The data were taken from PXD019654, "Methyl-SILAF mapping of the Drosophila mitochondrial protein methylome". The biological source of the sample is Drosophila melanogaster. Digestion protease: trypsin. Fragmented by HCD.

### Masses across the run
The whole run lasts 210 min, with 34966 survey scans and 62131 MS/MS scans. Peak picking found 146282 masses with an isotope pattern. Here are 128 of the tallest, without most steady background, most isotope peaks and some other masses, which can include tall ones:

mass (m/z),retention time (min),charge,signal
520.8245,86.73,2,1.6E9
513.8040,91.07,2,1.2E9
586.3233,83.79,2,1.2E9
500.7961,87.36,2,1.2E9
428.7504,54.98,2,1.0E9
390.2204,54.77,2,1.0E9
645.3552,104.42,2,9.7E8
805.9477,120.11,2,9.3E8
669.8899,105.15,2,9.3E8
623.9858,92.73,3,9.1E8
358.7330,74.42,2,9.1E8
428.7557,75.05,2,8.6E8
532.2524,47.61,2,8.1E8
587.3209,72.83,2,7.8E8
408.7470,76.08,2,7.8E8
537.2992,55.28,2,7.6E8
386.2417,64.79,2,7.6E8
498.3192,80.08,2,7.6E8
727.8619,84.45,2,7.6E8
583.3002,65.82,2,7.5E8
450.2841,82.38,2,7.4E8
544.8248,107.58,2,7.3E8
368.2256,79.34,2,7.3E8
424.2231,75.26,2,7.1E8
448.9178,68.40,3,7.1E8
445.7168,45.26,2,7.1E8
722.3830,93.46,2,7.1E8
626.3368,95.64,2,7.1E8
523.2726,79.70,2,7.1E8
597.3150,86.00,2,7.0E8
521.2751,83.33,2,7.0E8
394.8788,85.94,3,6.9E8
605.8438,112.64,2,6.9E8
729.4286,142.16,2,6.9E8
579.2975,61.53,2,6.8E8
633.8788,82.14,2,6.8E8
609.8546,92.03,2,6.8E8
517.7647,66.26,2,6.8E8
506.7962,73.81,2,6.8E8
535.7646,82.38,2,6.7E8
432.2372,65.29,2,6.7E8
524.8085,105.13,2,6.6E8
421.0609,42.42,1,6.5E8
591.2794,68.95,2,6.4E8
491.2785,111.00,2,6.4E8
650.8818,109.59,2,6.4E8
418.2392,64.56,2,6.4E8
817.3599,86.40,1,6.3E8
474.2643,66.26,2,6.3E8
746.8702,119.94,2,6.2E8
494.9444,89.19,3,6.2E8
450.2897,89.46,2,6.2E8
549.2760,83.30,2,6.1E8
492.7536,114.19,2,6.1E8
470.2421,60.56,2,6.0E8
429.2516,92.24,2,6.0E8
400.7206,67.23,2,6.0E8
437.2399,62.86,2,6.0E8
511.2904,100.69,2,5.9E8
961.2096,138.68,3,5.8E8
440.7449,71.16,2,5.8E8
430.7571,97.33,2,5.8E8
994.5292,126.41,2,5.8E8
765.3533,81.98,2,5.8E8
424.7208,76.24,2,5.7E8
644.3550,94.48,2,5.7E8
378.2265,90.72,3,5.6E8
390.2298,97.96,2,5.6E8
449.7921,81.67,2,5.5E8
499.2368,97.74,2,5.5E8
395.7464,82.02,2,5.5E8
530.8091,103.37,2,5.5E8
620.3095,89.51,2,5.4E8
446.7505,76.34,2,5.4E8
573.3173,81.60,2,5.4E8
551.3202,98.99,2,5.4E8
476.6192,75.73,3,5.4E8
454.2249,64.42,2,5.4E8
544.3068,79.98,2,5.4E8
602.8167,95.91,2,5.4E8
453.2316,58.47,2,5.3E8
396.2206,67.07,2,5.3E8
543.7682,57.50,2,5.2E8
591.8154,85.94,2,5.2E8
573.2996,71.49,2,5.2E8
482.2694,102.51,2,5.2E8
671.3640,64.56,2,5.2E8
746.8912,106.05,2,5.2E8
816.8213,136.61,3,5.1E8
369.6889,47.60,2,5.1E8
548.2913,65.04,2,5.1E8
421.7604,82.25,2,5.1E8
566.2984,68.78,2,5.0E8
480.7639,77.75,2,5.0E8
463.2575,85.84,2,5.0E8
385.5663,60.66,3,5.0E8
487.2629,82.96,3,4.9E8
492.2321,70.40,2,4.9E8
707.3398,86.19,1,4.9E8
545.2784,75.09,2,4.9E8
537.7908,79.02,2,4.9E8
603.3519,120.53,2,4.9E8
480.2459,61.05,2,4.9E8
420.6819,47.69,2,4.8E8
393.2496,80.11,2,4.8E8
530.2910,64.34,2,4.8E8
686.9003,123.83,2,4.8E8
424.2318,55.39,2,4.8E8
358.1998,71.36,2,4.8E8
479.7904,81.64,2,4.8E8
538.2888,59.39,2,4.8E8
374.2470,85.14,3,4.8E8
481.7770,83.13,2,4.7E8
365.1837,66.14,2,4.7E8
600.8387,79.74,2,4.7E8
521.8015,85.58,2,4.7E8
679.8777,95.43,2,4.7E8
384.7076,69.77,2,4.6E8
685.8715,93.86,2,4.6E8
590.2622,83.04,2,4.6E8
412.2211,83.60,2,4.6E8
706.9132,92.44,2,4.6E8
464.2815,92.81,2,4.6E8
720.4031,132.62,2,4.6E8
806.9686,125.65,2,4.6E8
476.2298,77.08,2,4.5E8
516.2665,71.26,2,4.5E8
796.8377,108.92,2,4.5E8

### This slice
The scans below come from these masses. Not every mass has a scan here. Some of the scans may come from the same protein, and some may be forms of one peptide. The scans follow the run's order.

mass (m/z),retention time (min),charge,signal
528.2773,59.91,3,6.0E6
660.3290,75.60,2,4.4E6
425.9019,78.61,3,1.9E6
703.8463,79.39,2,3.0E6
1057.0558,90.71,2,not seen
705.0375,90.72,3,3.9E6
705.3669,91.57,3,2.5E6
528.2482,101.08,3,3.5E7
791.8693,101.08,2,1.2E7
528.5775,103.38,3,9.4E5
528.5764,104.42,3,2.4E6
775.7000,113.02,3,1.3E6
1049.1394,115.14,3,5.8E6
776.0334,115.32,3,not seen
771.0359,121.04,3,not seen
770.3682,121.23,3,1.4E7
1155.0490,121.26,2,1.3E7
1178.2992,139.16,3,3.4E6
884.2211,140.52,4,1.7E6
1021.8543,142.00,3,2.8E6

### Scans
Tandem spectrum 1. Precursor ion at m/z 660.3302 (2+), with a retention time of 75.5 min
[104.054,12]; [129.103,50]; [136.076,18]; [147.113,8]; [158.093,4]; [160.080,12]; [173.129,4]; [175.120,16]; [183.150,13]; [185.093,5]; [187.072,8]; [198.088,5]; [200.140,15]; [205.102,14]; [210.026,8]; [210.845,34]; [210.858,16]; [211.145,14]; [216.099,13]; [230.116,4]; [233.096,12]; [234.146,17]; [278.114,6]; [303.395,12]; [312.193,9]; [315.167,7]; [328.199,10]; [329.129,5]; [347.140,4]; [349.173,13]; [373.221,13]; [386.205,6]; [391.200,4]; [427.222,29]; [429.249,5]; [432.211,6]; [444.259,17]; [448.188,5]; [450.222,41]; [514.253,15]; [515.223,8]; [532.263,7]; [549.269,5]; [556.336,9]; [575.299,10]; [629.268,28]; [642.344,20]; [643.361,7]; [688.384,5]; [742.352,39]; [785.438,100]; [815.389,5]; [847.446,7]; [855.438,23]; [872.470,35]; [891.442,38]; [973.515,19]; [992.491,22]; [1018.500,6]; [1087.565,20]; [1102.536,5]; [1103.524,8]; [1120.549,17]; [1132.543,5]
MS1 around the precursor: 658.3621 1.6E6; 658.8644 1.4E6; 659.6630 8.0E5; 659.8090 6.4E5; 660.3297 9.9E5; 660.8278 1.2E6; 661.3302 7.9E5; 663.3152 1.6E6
Potential peptides:
  MTNTSPLMAPTR: 99%
Annotation:
| m/z | ion |
|---|---|
| 175.120 | y1 |
| 373.221 | y3 |
| 444.259 | y4 |
| 575.299 | y5 |
| 688.384 | y6 |
| 785.438 | y7 |
| 872.470 | y8 |
| 973.515 | y9 |
| 1087.565 | y10 |
| 233.096 | b2 |
| 347.140 | b3 |
| 448.188 | b4 |
| 158.093 | y1-NH3 |
| 855.438 | y8-NH3 |
| 329.129 | b3-H2O |
| 205.102 | a2 |
| 104.054 | M immonium |

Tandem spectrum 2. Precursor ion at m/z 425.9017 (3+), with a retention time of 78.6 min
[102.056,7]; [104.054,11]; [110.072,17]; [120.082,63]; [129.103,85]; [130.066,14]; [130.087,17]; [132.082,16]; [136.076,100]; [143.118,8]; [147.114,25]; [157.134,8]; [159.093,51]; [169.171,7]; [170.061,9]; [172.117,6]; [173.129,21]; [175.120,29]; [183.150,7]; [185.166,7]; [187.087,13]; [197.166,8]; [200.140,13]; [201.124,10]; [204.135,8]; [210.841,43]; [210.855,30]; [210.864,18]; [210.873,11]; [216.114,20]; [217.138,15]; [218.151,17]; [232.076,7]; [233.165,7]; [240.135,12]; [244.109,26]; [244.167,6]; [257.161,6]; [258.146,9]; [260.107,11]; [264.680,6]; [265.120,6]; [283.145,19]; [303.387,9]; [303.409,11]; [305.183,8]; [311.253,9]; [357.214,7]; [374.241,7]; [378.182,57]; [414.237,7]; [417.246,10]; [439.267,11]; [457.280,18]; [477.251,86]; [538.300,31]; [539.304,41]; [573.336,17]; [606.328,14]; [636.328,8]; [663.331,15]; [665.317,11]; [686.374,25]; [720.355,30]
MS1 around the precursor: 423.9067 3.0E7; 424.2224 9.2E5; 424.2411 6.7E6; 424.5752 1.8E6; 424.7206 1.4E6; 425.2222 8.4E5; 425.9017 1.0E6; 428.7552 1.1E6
Potential peptides:
  AKTVGVGWVC(+57.02)AK: 99%
Annotation:
| m/z | ion |
|---|---|
| 147.114 | y1 |
| 218.151 | y2 |
| 378.182 | y3 |
| 477.251 | y4 |
| 663.331 | y5 |
| 720.355 | y6 |
| 200.140 | b2 |
| 457.280 | b5 |
| 129.103 | y1-H2O |
| 130.087 | y1-NH3 |
| 201.124 | y2-NH3 |
| 439.267 | b5-H2O |
| 240.135 | internal-TVG-H2O |
| 258.146 | internal-TVG |
| 357.214 | internal-TVGV |
| 159.093 | W immonium |

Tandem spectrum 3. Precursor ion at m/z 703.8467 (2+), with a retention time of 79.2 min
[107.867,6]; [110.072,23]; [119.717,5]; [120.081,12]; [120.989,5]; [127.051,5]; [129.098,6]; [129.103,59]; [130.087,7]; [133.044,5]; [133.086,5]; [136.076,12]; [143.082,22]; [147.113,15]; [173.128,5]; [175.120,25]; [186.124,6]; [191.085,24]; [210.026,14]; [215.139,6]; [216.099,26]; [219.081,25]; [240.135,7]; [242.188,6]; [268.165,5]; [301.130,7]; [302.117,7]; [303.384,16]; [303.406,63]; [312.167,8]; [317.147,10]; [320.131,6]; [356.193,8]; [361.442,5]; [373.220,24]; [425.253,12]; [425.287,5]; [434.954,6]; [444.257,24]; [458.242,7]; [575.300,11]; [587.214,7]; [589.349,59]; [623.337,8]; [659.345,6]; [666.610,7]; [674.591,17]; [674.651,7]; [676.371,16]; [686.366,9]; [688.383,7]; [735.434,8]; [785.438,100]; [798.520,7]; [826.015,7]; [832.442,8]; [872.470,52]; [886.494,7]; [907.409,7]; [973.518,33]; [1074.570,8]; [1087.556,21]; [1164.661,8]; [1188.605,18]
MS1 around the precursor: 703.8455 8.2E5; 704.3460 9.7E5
Against scan 1, this peptide measures about 87.03 Da heavier. Shared peaks include that scan's y3, y4, y5, y6, y7, y8, y9 and y10. Shifted by that mass: that scan's b2 to 320.131 (b3 here).
Potential peptides:
  SMTNTSPLMAPTR: 99%
Annotation:
| m/z | ion |
|---|---|
| 175.120 | y1 |
| 373.220 | y3 |
| 444.257 | y4 |
| 575.300 | y5 |
| 688.383 | y6 |
| 785.438 | y7 |
| 872.470 | y8 |
| 973.518 | y9 |
| 1087.556 | y10 |
| 1188.605 | y11 |
| 219.081 | b2 |
| 320.131 | b3 |
| 356.193 | y3-NH3 |
| 302.117 | b3-H2O |
| 191.085 | a2 |
| 317.147 | internal-TNT |

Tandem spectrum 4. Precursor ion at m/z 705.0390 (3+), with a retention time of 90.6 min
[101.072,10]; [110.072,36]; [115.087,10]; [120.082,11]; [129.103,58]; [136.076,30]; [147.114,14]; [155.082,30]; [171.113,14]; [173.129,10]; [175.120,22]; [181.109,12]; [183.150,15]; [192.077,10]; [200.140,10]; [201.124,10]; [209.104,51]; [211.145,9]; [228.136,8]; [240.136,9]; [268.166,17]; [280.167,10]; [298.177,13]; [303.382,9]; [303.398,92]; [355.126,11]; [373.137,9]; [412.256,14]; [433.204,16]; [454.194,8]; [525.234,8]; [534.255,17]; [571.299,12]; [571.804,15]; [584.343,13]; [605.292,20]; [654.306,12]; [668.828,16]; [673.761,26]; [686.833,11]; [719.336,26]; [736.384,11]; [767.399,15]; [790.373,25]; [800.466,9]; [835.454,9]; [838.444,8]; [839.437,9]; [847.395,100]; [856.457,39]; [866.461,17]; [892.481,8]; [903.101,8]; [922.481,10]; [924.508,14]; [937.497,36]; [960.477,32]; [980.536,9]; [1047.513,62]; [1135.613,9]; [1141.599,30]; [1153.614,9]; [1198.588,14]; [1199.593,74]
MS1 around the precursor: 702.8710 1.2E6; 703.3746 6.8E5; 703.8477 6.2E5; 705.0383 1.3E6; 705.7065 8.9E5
Potential peptides:
  AKEAALGTNPLSLGANATNGDK: 99%
Annotation:
| m/z | ion |
|---|---|
| 147.114 | y1 |
| 433.204 | y4 |
| 534.255 | y5 |
| 605.292 | y6 |
| 719.336 | y7 |
| 790.373 | y8 |
| 847.395 | y9 |
| 960.477 | y10 |
| 1047.513 | y11 |
| 200.140 | b2 |
| 584.343 | b6 |
| 856.457 | b9 |
| 129.103 | y1-H2O |
| 838.444 | b9-H2O |
| 839.437 | b9-NH3 |
| 1135.613 | b12-H2O |
| 280.167 | internal-PLS-H2O |
| 298.177 | internal-PLS |

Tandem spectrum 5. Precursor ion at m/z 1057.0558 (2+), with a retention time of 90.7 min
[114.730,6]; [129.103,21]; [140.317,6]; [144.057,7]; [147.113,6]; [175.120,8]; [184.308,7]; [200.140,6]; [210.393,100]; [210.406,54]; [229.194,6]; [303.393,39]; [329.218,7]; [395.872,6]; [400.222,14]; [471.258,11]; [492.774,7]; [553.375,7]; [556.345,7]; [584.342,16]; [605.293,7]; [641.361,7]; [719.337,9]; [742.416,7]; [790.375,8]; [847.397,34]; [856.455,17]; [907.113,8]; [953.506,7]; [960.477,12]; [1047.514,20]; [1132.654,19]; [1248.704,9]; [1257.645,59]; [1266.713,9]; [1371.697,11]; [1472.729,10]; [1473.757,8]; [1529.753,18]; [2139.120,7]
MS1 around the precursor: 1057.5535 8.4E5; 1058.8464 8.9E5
The same neutral mass as scan 4, at another charge and at about the same time. Shared peaks include that scan's b9, y1, y6, y7, y8, y9, y10 and y11.
Potential peptides:
  AKEAALGTNPLSLGANATNGDK: 99%
Annotation:
| m/z | ion |
|---|---|
| 147.113 | y1 |
| 605.293 | y6 |
| 719.337 | y7 |
| 790.375 | y8 |
| 847.397 | y9 |
| 960.477 | y10 |
| 1047.514 | y11 |
| 1257.645 | y13 |
| 1371.697 | y14 |
| 1472.729 | y15 |
| 1529.753 | y16 |
| 200.140 | b2 |
| 400.222 | b4 |
| 471.258 | b5 |
| 584.342 | b6 |
| 641.361 | b7 |
| 742.416 | b8 |
| 856.455 | b9 |
| 953.506 | b10 |
| 1266.713 | b13 |
| 129.103 | y1-H2O |
| 1248.704 | b13-H2O |
| 556.345 | a6 |

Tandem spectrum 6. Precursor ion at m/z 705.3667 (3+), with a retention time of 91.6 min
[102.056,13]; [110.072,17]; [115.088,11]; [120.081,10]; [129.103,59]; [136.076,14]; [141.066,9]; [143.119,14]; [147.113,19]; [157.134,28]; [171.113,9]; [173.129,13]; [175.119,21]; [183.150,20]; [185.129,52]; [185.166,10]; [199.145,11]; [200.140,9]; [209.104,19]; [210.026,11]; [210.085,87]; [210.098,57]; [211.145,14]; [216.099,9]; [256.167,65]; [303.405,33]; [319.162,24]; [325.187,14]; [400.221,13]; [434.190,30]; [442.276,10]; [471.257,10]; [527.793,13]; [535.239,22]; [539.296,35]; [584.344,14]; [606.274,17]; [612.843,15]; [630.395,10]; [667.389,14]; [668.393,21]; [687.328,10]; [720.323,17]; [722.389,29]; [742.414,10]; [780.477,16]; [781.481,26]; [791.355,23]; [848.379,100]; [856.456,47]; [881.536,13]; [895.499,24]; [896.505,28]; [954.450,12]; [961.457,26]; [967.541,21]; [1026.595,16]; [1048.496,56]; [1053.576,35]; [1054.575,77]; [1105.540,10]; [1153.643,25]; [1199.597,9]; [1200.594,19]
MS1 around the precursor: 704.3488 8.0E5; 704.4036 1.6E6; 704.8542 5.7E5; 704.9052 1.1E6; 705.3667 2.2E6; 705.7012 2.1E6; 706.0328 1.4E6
Compared with scan 5, the neutral mass is about 0.98 Da heavier. The peaks in common include that scan's b2, b4, b5, b6, b8, b9 and y1. Moved by the same mass: that scan's y6 to 606.274, y7 to 720.323, y8 to 791.355, y9 to 848.379, y10 to 961.457.
Potential peptides:
  AKEAALGTNPLSLGANATN(+0.98)GDK: 99%
Annotation:
| m/z | ion |
|---|---|
| 147.113 | y1 |
| 319.162 | y3 |
| 434.190 | y4 |
| 535.239 | y5 |
| 606.274 | y6 |
| 720.323 | y7 |
| 791.355 | y8 |
| 848.379 | y9 |
| 961.457 | y10 |
| 1048.496 | y11 |
| 200.140 | b2 |
| 400.221 | b4 |
| 471.257 | b5 |
| 584.344 | b6 |
| 742.414 | b8 |
| 856.456 | b9 |
| 129.103 | y1-H2O |
| 256.167 | internal-AAL |
| 325.187 | internal-NPL |
| 102.056 | E immonium |

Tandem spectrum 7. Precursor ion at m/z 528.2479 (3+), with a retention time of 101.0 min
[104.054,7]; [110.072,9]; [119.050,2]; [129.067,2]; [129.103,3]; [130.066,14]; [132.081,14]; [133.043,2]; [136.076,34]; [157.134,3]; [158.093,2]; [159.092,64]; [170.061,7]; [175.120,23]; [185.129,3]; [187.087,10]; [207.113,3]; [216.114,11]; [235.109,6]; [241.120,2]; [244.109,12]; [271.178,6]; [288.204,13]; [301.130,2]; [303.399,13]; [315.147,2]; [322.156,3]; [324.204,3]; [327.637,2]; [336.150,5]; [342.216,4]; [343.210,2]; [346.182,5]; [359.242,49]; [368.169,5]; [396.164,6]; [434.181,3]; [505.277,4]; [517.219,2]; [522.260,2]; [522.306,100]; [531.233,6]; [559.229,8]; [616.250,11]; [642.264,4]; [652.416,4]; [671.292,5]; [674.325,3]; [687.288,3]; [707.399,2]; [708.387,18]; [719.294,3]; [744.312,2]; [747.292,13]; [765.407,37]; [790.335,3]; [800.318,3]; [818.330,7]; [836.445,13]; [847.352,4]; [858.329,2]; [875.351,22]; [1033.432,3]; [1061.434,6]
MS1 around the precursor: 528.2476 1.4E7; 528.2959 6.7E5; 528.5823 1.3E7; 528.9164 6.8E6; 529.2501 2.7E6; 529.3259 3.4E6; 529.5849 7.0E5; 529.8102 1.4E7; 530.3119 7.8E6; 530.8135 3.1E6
Potential peptides:
  GSNHYGMAGWYAIR: 99%
Annotation:
| m/z | ion |
|---|---|
| 175.120 | y1 |
| 288.204 | y2 |
| 359.242 | y3 |
| 522.306 | y4 |
| 708.387 | y5 |
| 765.407 | y6 |
| 836.445 | y7 |
| 396.164 | b4 |
| 559.229 | b5 |
| 616.250 | b6 |
| 747.292 | b7 |
| 818.330 | b8 |
| 875.351 | b9 |
| 1061.434 | b10 |
| 158.093 | y1-NH3 |
| 271.178 | y2-NH3 |
| 342.216 | y3-NH3 |
| 505.277 | y4-NH3 |
| 346.182 | y5-NH3++ |
| 800.318 | b8-H2O |
| 858.329 | b9-NH3 |
| 368.169 | a4 |
| 531.233 | a5 |
| 719.294 | a7 |
| 790.335 | a8 |
| 847.352 | a9 |
| 1033.432 | a10 |
| 129.067 | internal-AG |
| 157.134 | internal-AI-CO |
| 185.129 | internal-AI |
| 207.113 | internal-YA-CO |
| 216.114 | internal-GW-CO |
| 235.109 | internal-YA |
| 244.109 | internal-GW |
| 301.130 | internal-HY |
| 315.147 | internal-AGW |
| 104.054 | M immonium |
| 110.072 | H immonium |
| 136.076 | Y immonium |
| 159.092 | W immonium |

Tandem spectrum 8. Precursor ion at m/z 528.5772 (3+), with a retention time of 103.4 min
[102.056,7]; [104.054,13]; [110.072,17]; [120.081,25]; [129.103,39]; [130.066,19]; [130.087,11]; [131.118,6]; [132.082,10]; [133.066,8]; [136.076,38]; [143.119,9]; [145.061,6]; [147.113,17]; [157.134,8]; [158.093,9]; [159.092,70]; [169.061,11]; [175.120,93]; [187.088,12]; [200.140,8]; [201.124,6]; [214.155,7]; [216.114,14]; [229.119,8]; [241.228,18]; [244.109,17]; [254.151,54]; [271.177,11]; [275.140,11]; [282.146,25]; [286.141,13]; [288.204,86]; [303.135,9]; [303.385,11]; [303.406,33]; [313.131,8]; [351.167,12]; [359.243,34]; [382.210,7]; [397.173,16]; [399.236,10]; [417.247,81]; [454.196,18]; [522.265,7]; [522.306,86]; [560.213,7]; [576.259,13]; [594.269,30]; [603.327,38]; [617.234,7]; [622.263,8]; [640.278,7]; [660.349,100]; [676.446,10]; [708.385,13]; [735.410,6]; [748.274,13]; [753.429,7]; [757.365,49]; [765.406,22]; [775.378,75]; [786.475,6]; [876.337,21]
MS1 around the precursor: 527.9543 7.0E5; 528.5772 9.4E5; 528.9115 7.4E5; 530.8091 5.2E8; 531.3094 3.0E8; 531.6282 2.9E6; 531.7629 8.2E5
Relative to scan 7, the neutral mass is about 0.99 Da heavier. The peaks in common include that scan's y1, y2, y3, y4, y5 and y6. Moved by the same mass: scan 7's b5 to 560.213, b6 to 617.234, b7 to 748.274, b9 to 876.337.
Potential peptides:
  GSN(+0.98)HYGMAGWYAIR: 95%
Annotation:
| m/z | ion |
|---|---|
| 175.120 | y1 |
| 288.204 | y2 |
| 359.243 | y3 |
| 522.306 | y4 |
| 708.385 | y5 |
| 765.406 | y6 |
| 145.061 | b2 |
| 560.213 | b5 |
| 617.234 | b6 |
| 748.274 | b7 |
| 876.337 | b9 |
| 158.093 | y1-NH3 |
| 271.177 | y2-NH3 |
| 104.054 | M immonium |
| 110.072 | H immonium |
| 136.076 | Y immonium |
| 159.092 | W immonium |

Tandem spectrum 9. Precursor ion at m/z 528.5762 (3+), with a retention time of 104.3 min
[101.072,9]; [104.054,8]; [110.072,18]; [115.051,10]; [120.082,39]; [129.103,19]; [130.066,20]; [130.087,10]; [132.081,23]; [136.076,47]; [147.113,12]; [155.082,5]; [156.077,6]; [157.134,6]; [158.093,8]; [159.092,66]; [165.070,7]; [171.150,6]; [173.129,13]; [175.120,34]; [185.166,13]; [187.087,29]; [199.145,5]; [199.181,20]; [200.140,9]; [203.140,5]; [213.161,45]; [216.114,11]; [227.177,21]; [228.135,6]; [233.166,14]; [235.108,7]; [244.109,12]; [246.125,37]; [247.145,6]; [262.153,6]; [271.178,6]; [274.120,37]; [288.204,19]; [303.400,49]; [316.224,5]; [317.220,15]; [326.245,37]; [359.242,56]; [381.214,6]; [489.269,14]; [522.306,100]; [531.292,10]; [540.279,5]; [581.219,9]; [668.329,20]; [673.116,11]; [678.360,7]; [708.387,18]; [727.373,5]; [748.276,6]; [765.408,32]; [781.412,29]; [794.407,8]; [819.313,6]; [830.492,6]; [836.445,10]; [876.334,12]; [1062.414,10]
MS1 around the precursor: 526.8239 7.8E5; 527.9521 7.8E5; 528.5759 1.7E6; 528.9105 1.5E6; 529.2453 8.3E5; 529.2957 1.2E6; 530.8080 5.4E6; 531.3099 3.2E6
The same precursor as scan 8. Shared peaks include scan 8's b7, b9, y1, y2, y3, y4, y5 and y6.
Potential peptides:
  GSN(+0.98)HYGMAGWYAIR: 90%
Annotation:
| m/z | ion |
|---|---|
| 175.120 | y1 |
| 288.204 | y2 |
| 359.242 | y3 |
| 522.306 | y4 |
| 708.387 | y5 |
| 765.408 | y6 |
| 836.445 | y7 |
| 748.276 | b7 |
| 819.313 | b8 |
| 876.334 | b9 |
| 1062.414 | b10 |
| 158.093 | y1-NH3 |
| 271.178 | y2-NH3 |
| 104.054 | M immonium |
| 110.072 | H immonium |
| 136.076 | Y immonium |
| 159.092 | W immonium |

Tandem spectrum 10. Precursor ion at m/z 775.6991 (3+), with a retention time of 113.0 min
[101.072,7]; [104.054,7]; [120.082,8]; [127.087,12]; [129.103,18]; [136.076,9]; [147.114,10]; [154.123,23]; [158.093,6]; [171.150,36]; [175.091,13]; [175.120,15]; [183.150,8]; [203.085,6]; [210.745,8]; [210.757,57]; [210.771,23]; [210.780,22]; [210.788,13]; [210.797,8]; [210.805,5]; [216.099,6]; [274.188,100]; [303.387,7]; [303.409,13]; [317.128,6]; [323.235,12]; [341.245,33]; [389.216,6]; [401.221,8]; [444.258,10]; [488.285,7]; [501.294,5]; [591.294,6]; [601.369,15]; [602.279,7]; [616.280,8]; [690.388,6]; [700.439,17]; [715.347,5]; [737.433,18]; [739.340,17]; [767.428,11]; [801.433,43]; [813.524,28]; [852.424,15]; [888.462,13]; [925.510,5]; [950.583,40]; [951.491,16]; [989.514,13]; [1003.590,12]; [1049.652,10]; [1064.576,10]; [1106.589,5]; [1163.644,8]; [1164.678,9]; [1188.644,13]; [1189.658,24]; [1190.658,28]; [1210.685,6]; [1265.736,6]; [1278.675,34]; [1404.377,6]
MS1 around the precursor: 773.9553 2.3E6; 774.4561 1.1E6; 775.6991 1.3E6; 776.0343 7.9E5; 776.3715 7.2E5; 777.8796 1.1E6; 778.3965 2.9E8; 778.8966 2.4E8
Potential peptides:
  AMDQGLVGMSMTNTSPLM(+15.99)APTR: 90%
Annotation:
| m/z | ion |
|---|---|
| 175.120 | y1 |
| 444.258 | y4 |
| 591.294 | y5 |
| 801.433 | y7 |
| 401.221 | y7++ |
| 888.462 | y8 |
| 989.514 | y9 |
| 203.085 | b2 |
| 616.280 | b6 |
| 715.347 | b7 |
| 158.093 | y1-NH3 |
| 737.433 | y7-CH4SO |
| 925.510 | y9-CH4SO |
| 175.091 | a2 |
| 101.072 | Q immonium |
| 104.054 | M immonium |

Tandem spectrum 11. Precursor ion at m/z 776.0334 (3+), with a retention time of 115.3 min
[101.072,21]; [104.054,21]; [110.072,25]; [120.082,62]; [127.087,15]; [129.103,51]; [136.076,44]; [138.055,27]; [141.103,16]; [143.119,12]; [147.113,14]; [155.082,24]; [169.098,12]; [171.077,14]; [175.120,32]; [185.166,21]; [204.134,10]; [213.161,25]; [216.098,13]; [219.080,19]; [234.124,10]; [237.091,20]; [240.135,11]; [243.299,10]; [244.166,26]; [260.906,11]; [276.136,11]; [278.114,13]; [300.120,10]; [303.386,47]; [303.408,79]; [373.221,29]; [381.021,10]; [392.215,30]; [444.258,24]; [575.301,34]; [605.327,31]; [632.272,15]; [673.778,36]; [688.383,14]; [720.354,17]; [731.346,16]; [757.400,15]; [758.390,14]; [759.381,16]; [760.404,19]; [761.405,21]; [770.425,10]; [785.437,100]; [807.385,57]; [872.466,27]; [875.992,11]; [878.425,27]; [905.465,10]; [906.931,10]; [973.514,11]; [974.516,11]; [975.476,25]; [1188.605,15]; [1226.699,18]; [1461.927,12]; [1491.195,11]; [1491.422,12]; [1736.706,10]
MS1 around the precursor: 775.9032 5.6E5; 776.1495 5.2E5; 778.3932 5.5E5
Potential peptides:
  AM(+15.99)DQGLVGMSMTNTSPLMAPTR as its M+1 isotope: 99%
Annotation:
| m/z | ion |
|---|---|
| 175.120 | y1 |
| 373.221 | y3 |
| 444.258 | y4 |
| 575.301 | y5 |
| 688.383 | y6 |
| 785.437 | y7 |
| 872.466 | y8 |
| 973.514 | y9 |
| 1188.605 | y11 |
| 219.080 | b2 |
| 632.272 | b6 |
| 731.346 | b7 |
| 155.082 | b2-CH4SO |
| 101.072 | Q immonium |
| 104.054 | M immonium |
| 974.516 | y9 isotope |

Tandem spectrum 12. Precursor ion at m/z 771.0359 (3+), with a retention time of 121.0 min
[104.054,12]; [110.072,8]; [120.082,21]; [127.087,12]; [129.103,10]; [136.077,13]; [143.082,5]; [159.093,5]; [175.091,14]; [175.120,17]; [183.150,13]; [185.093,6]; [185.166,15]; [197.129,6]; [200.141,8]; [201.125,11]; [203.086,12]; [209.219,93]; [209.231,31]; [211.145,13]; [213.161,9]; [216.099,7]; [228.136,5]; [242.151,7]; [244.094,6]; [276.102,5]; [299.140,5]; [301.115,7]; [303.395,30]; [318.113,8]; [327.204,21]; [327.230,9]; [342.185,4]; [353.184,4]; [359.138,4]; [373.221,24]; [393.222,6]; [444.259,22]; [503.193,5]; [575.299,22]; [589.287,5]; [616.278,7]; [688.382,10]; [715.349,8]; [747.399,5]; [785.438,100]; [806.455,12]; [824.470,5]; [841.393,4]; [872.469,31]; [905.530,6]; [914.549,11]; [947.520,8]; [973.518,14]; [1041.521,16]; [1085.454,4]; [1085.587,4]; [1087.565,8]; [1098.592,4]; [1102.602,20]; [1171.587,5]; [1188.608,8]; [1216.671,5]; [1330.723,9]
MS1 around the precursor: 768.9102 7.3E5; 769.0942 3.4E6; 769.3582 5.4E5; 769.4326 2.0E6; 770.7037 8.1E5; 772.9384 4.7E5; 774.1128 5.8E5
Potential peptides:
  AMDQGLVGMSMTNTSPLMAPTR as its M+2 isotope: 99%
Annotation:
| m/z | ion |
|---|---|
| 175.120 | y1 |
| 373.221 | y3 |
| 444.259 | y4 |
| 575.299 | y5 |
| 688.382 | y6 |
| 785.438 | y7 |
| 393.222 | y7++ |
| 872.469 | y8 |
| 973.518 | y9 |
| 1087.565 | y10 |
| 1188.608 | y11 |
| 203.086 | b2 |
| 318.113 | b3 |
| 503.193 | b5 |
| 616.278 | b6 |
| 715.349 | b7 |
| 1171.587 | y11-NH3 |
| 175.091 | a2 |
| 276.102 | internal-GMS |
| 301.115 | internal-DQG |
| 327.204 | internal-GLVG |
| 342.185 | internal-PLM |
| 104.054 | M immonium |

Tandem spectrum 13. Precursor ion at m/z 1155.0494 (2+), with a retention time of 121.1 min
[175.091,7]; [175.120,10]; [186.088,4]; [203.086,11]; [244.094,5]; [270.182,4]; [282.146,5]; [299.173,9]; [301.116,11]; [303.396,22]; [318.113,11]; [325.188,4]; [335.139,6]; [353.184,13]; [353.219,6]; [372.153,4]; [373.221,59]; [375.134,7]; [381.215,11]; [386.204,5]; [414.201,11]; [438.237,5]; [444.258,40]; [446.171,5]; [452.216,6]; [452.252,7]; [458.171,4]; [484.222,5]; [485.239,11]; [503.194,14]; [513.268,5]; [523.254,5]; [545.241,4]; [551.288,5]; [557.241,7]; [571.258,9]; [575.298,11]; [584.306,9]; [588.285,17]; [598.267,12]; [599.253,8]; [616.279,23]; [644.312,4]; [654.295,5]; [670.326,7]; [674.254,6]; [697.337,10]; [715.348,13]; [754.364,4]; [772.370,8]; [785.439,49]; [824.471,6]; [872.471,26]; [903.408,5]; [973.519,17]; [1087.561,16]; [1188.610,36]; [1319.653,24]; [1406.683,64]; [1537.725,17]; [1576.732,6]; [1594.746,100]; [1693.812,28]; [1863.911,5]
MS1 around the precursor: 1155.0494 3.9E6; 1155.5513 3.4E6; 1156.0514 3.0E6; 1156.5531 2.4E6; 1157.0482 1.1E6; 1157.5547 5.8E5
Relative to scan 10, the neutral mass is about 15.99 Da lighter. Shared peaks include scan 10's b2, b6, b7, y1 and y4. Moved by the same mass: scan 10's y5 to 575.298, y7 to 785.439, y8 to 872.471, y9 to 973.519.
Potential peptides:
  AMDQGLVGMSMTNTSPLMAPTR: 99%
Annotation:
| m/z | ion |
|---|---|
| 175.120 | y1 |
| 373.221 | y3 |
| 444.258 | y4 |
| 575.298 | y5 |
| 785.439 | y7 |
| 872.471 | y8 |
| 973.519 | y9 |
| 1087.561 | y10 |
| 1188.610 | y11 |
| 1319.653 | y12 |
| 1406.683 | y13 |
| 1537.725 | y14 |
| 1594.746 | y15 |
| 1693.812 | y16 |
| 1863.911 | y18 |
| 203.086 | b2 |
| 318.113 | b3 |
| 446.171 | b4 |
| 503.194 | b5 |
| 616.279 | b6 |
| 715.348 | b7 |
| 772.370 | b8 |
| 903.408 | b9 |
| 1576.732 | y15-H2O |
| 598.267 | b6-H2O |
| 599.253 | b6-NH3 |
| 697.337 | b7-H2O |
| 754.364 | b8-H2O |
| 175.091 | a2 |
| 588.285 | a6 |
| 186.088 | internal-QG |
| 244.094 | internal-DQ |
| 270.182 | internal-GLV |
| 299.173 | internal-QGL |
| 301.116 | internal-DQG |
| 375.134 | internal-MDQ |
| 414.201 | internal-DQGL |

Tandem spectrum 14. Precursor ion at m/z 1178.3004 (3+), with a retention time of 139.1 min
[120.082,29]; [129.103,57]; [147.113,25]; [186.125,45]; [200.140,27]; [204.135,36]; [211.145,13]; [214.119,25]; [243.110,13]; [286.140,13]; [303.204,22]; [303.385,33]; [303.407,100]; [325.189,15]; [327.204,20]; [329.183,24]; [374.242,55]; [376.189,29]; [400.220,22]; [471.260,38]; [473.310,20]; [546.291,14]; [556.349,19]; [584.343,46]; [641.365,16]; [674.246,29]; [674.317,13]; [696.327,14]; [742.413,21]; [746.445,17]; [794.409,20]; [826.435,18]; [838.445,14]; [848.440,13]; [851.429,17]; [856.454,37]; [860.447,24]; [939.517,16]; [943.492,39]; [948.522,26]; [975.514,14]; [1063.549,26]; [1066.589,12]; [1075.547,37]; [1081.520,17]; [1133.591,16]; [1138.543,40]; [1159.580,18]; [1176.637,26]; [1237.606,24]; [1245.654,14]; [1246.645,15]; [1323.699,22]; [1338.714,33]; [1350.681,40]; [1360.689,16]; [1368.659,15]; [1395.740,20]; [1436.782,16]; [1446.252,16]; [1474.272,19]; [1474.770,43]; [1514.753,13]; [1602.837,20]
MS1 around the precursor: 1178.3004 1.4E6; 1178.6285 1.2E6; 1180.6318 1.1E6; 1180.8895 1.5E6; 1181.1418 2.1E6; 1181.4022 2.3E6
Potential peptides:
  AKEAALGTNPLSLGANATN(+0.98)GDKFLLDMATTAVAVGK as its M+1 isotope: 65%
  AKEAALGTNPLSLGAN(+0.98)ATNGDKFLLDMATTAVAVGK as its M+1 isotope: 20%
  AKEAALGTNPLSLGANATNGDKFLLDMATTAVAVGK as its M+2 isotope: 5%
The extra dalton could be deamidation or an isotope peak.
Annotation, taking the likeliest candidate:
| m/z | ion |
|---|---|
| 147.113 | y1 |
| 204.135 | y2 |
| 303.204 | y3 |
| 374.242 | y4 |
| 473.310 | y5 |
| 746.445 | y8 |
| 948.522 | y10 |
| 1063.549 | y11 |
| 1176.637 | y12 |
| 1436.782 | y14 |
| 1338.714 | y27++ |
| 1446.252 | y29++ |
| 1474.770 | y30++ |
| 200.140 | b2 |
| 329.183 | b3 |
| 400.220 | b4 |
| 471.260 | b5 |
| 584.343 | b6 |
| 641.365 | b7 |
| 742.413 | b8 |
| 856.454 | b9 |
| 1066.589 | b11 |
| 129.103 | y1-H2O |
| 186.125 | y2-H2O |
| 838.445 | b9-H2O |
| 556.349 | a6 |
| 211.145 | internal-PL |
| 243.110 | internal-GAN |
| 325.189 | internal-NPL |
| 327.204 | internal-VAVG |
| 120.082 | F immonium |

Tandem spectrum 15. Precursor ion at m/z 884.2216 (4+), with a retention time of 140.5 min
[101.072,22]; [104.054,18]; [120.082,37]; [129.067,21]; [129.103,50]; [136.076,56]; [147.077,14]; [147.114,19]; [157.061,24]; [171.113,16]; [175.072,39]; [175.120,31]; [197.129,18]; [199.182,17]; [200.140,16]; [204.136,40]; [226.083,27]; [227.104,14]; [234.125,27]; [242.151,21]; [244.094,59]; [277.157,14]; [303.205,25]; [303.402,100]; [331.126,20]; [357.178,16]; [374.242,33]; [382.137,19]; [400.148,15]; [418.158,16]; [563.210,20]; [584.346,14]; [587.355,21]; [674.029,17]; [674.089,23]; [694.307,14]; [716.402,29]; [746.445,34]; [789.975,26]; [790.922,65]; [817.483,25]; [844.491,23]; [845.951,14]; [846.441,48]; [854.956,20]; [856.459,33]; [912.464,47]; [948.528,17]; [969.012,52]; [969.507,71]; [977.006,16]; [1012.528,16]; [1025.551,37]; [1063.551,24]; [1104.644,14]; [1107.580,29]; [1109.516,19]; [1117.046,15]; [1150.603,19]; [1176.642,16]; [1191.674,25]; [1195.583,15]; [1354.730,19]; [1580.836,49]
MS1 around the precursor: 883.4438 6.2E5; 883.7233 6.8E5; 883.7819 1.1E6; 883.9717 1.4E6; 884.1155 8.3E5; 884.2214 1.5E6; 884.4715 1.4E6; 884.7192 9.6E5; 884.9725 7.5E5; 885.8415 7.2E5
Potential peptides:
  AKEAALGTNPLSLGANATN(+0.98)GDKFLLDMATTAVAVGK as its M+2 isotope: 85%
Annotation:
| m/z | ion |
|---|---|
| 147.114 | y1 |
| 204.136 | y2 |
| 303.205 | y3 |
| 374.242 | y4 |
| 746.445 | y8 |
| 817.483 | y9 |
| 948.528 | y10 |
| 1063.551 | y11 |
| 1176.642 | y12 |
| 977.006 | y19++ |
| 1012.528 | y20++ |
| 200.140 | b2 |
| 584.346 | b6 |
| 856.459 | b9 |
| 129.103 | y1-H2O |
| 242.151 | internal-ALG |
| 104.054 | M immonium |
| 120.082 | F immonium |

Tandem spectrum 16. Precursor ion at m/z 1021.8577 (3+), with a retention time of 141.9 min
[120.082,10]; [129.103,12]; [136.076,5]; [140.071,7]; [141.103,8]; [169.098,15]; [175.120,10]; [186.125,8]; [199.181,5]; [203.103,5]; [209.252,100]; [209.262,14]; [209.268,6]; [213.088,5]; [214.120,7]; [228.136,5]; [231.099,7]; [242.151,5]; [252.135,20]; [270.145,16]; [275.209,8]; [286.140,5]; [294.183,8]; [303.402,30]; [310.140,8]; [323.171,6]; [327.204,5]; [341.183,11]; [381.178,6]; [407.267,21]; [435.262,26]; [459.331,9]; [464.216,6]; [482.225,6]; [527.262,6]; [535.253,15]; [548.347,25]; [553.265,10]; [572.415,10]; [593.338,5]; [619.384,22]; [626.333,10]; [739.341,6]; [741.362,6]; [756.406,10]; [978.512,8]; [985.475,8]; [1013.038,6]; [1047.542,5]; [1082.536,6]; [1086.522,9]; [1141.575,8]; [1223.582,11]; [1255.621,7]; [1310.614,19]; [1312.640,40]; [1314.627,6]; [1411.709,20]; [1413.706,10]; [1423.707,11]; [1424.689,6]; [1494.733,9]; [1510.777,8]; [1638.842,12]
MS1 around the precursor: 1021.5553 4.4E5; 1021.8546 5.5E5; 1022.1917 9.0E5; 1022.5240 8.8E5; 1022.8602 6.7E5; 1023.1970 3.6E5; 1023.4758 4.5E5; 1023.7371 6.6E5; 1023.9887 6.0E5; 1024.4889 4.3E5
Potential peptides:
  ETPATAWVDGLNGLGAVVGNYC(+57.02)MDLAIKK: 90%
Annotation:
| m/z | ion |
|---|---|
| 275.209 | y2 |
| 459.331 | y4 |
| 572.415 | y5 |
| 978.512 | y8 |
| 1255.621 | y10 |
| 1411.709 | y12 |
| 1510.777 | y13 |
| 1638.842 | y15 |
| 231.099 | b2 |
| 1141.575 | b11 |
| 1312.640 | b13 |
| 129.103 | y1-H2O |
| 213.088 | b2-H2O |
| 310.140 | b3-H2O |
| 381.178 | b4-H2O |
| 482.225 | b5-H2O |
| 553.265 | b6-H2O |
| 739.341 | b7-H2O |
| 203.103 | a2 |
| 228.136 | internal-GLG |
| 242.151 | internal-LGA |
| 252.135 | internal-TPA-H2O |
| 270.145 | internal-TPA |
| 286.140 | internal-DGL |
| 327.204 | internal-GAVV |
| 341.183 | internal-PATA |
| 527.262 | internal-PATAW |
| 626.333 | internal-PATAWV |
| 136.076 | Y immonium |

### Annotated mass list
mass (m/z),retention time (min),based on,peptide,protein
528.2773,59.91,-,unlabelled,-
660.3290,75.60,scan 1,MTNTSPLMAPTR,FI03684p (B5RIN9)
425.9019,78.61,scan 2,AKTVGVGWVC(+57.02)AK,FI03684p (B5RIN9)
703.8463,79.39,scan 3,SMTNTSPLMAPTR,FI03684p (B5RIN9)
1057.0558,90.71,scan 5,AKEAALGTNPLSLGANATNGDK,FI03684p (B5RIN9)
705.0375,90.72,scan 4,AKEAALGTNPLSLGANATNGDK,FI03684p (B5RIN9)
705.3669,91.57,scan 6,AKEAALGTNPLSLGANATN(+0.98)GDK,FI03684p (B5RIN9)
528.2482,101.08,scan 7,GSNHYGMAGWYAIR,FI03684p (B5RIN9)
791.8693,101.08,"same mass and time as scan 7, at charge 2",GSNHYGMAGWYAIR,FI03684p (B5RIN9)
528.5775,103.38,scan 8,GSN(+0.98)HYGMAGWYAIR,FI03684p (B5RIN9)
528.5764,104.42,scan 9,GSN(+0.98)HYGMAGWYAIR,FI03684p (B5RIN9)
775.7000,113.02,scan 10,AMDQGLVGMSMTNTSPLM(+15.99)APTR,FI03684p (B5RIN9)
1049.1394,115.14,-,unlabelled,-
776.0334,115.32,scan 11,AM(+15.99)DQGLVGMSMTNTSPLMAPTR as its M+1 isotope,FI03684p (B5RIN9)
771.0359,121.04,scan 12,AMDQGLVGMSMTNTSPLMAPTR as its M+2 isotope,FI03684p (B5RIN9)
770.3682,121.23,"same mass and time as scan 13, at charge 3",AMDQGLVGMSMTNTSPLMAPTR,FI03684p (B5RIN9)
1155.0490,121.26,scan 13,AMDQGLVGMSMTNTSPLMAPTR,FI03684p (B5RIN9)
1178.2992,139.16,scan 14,AKEAALGTNPLSLGANATN(+0.98)GDKFLLDMATTAVAVGK as its M+1 isotope (uncertain),FI03684p (B5RIN9)
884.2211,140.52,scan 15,AKEAALGTNPLSLGANATN(+0.98)GDKFLLDMATTAVAVGK as its M+2 isotope,FI03684p (B5RIN9)
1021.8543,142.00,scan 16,ETPATAWVDGLNGLGAVVGNYC(+57.02)MDLAIKK,FI03684p (B5RIN9)

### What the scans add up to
- Scans 1, 2, 3, 4, 5, 6, 7, 8, 9, 10, 11, 12, 13, 14, 15 and 16: 8 peptides of FI03684p (CG10512-RA, B5RIN9). These scans cover residues 220-332 of its 503 residues.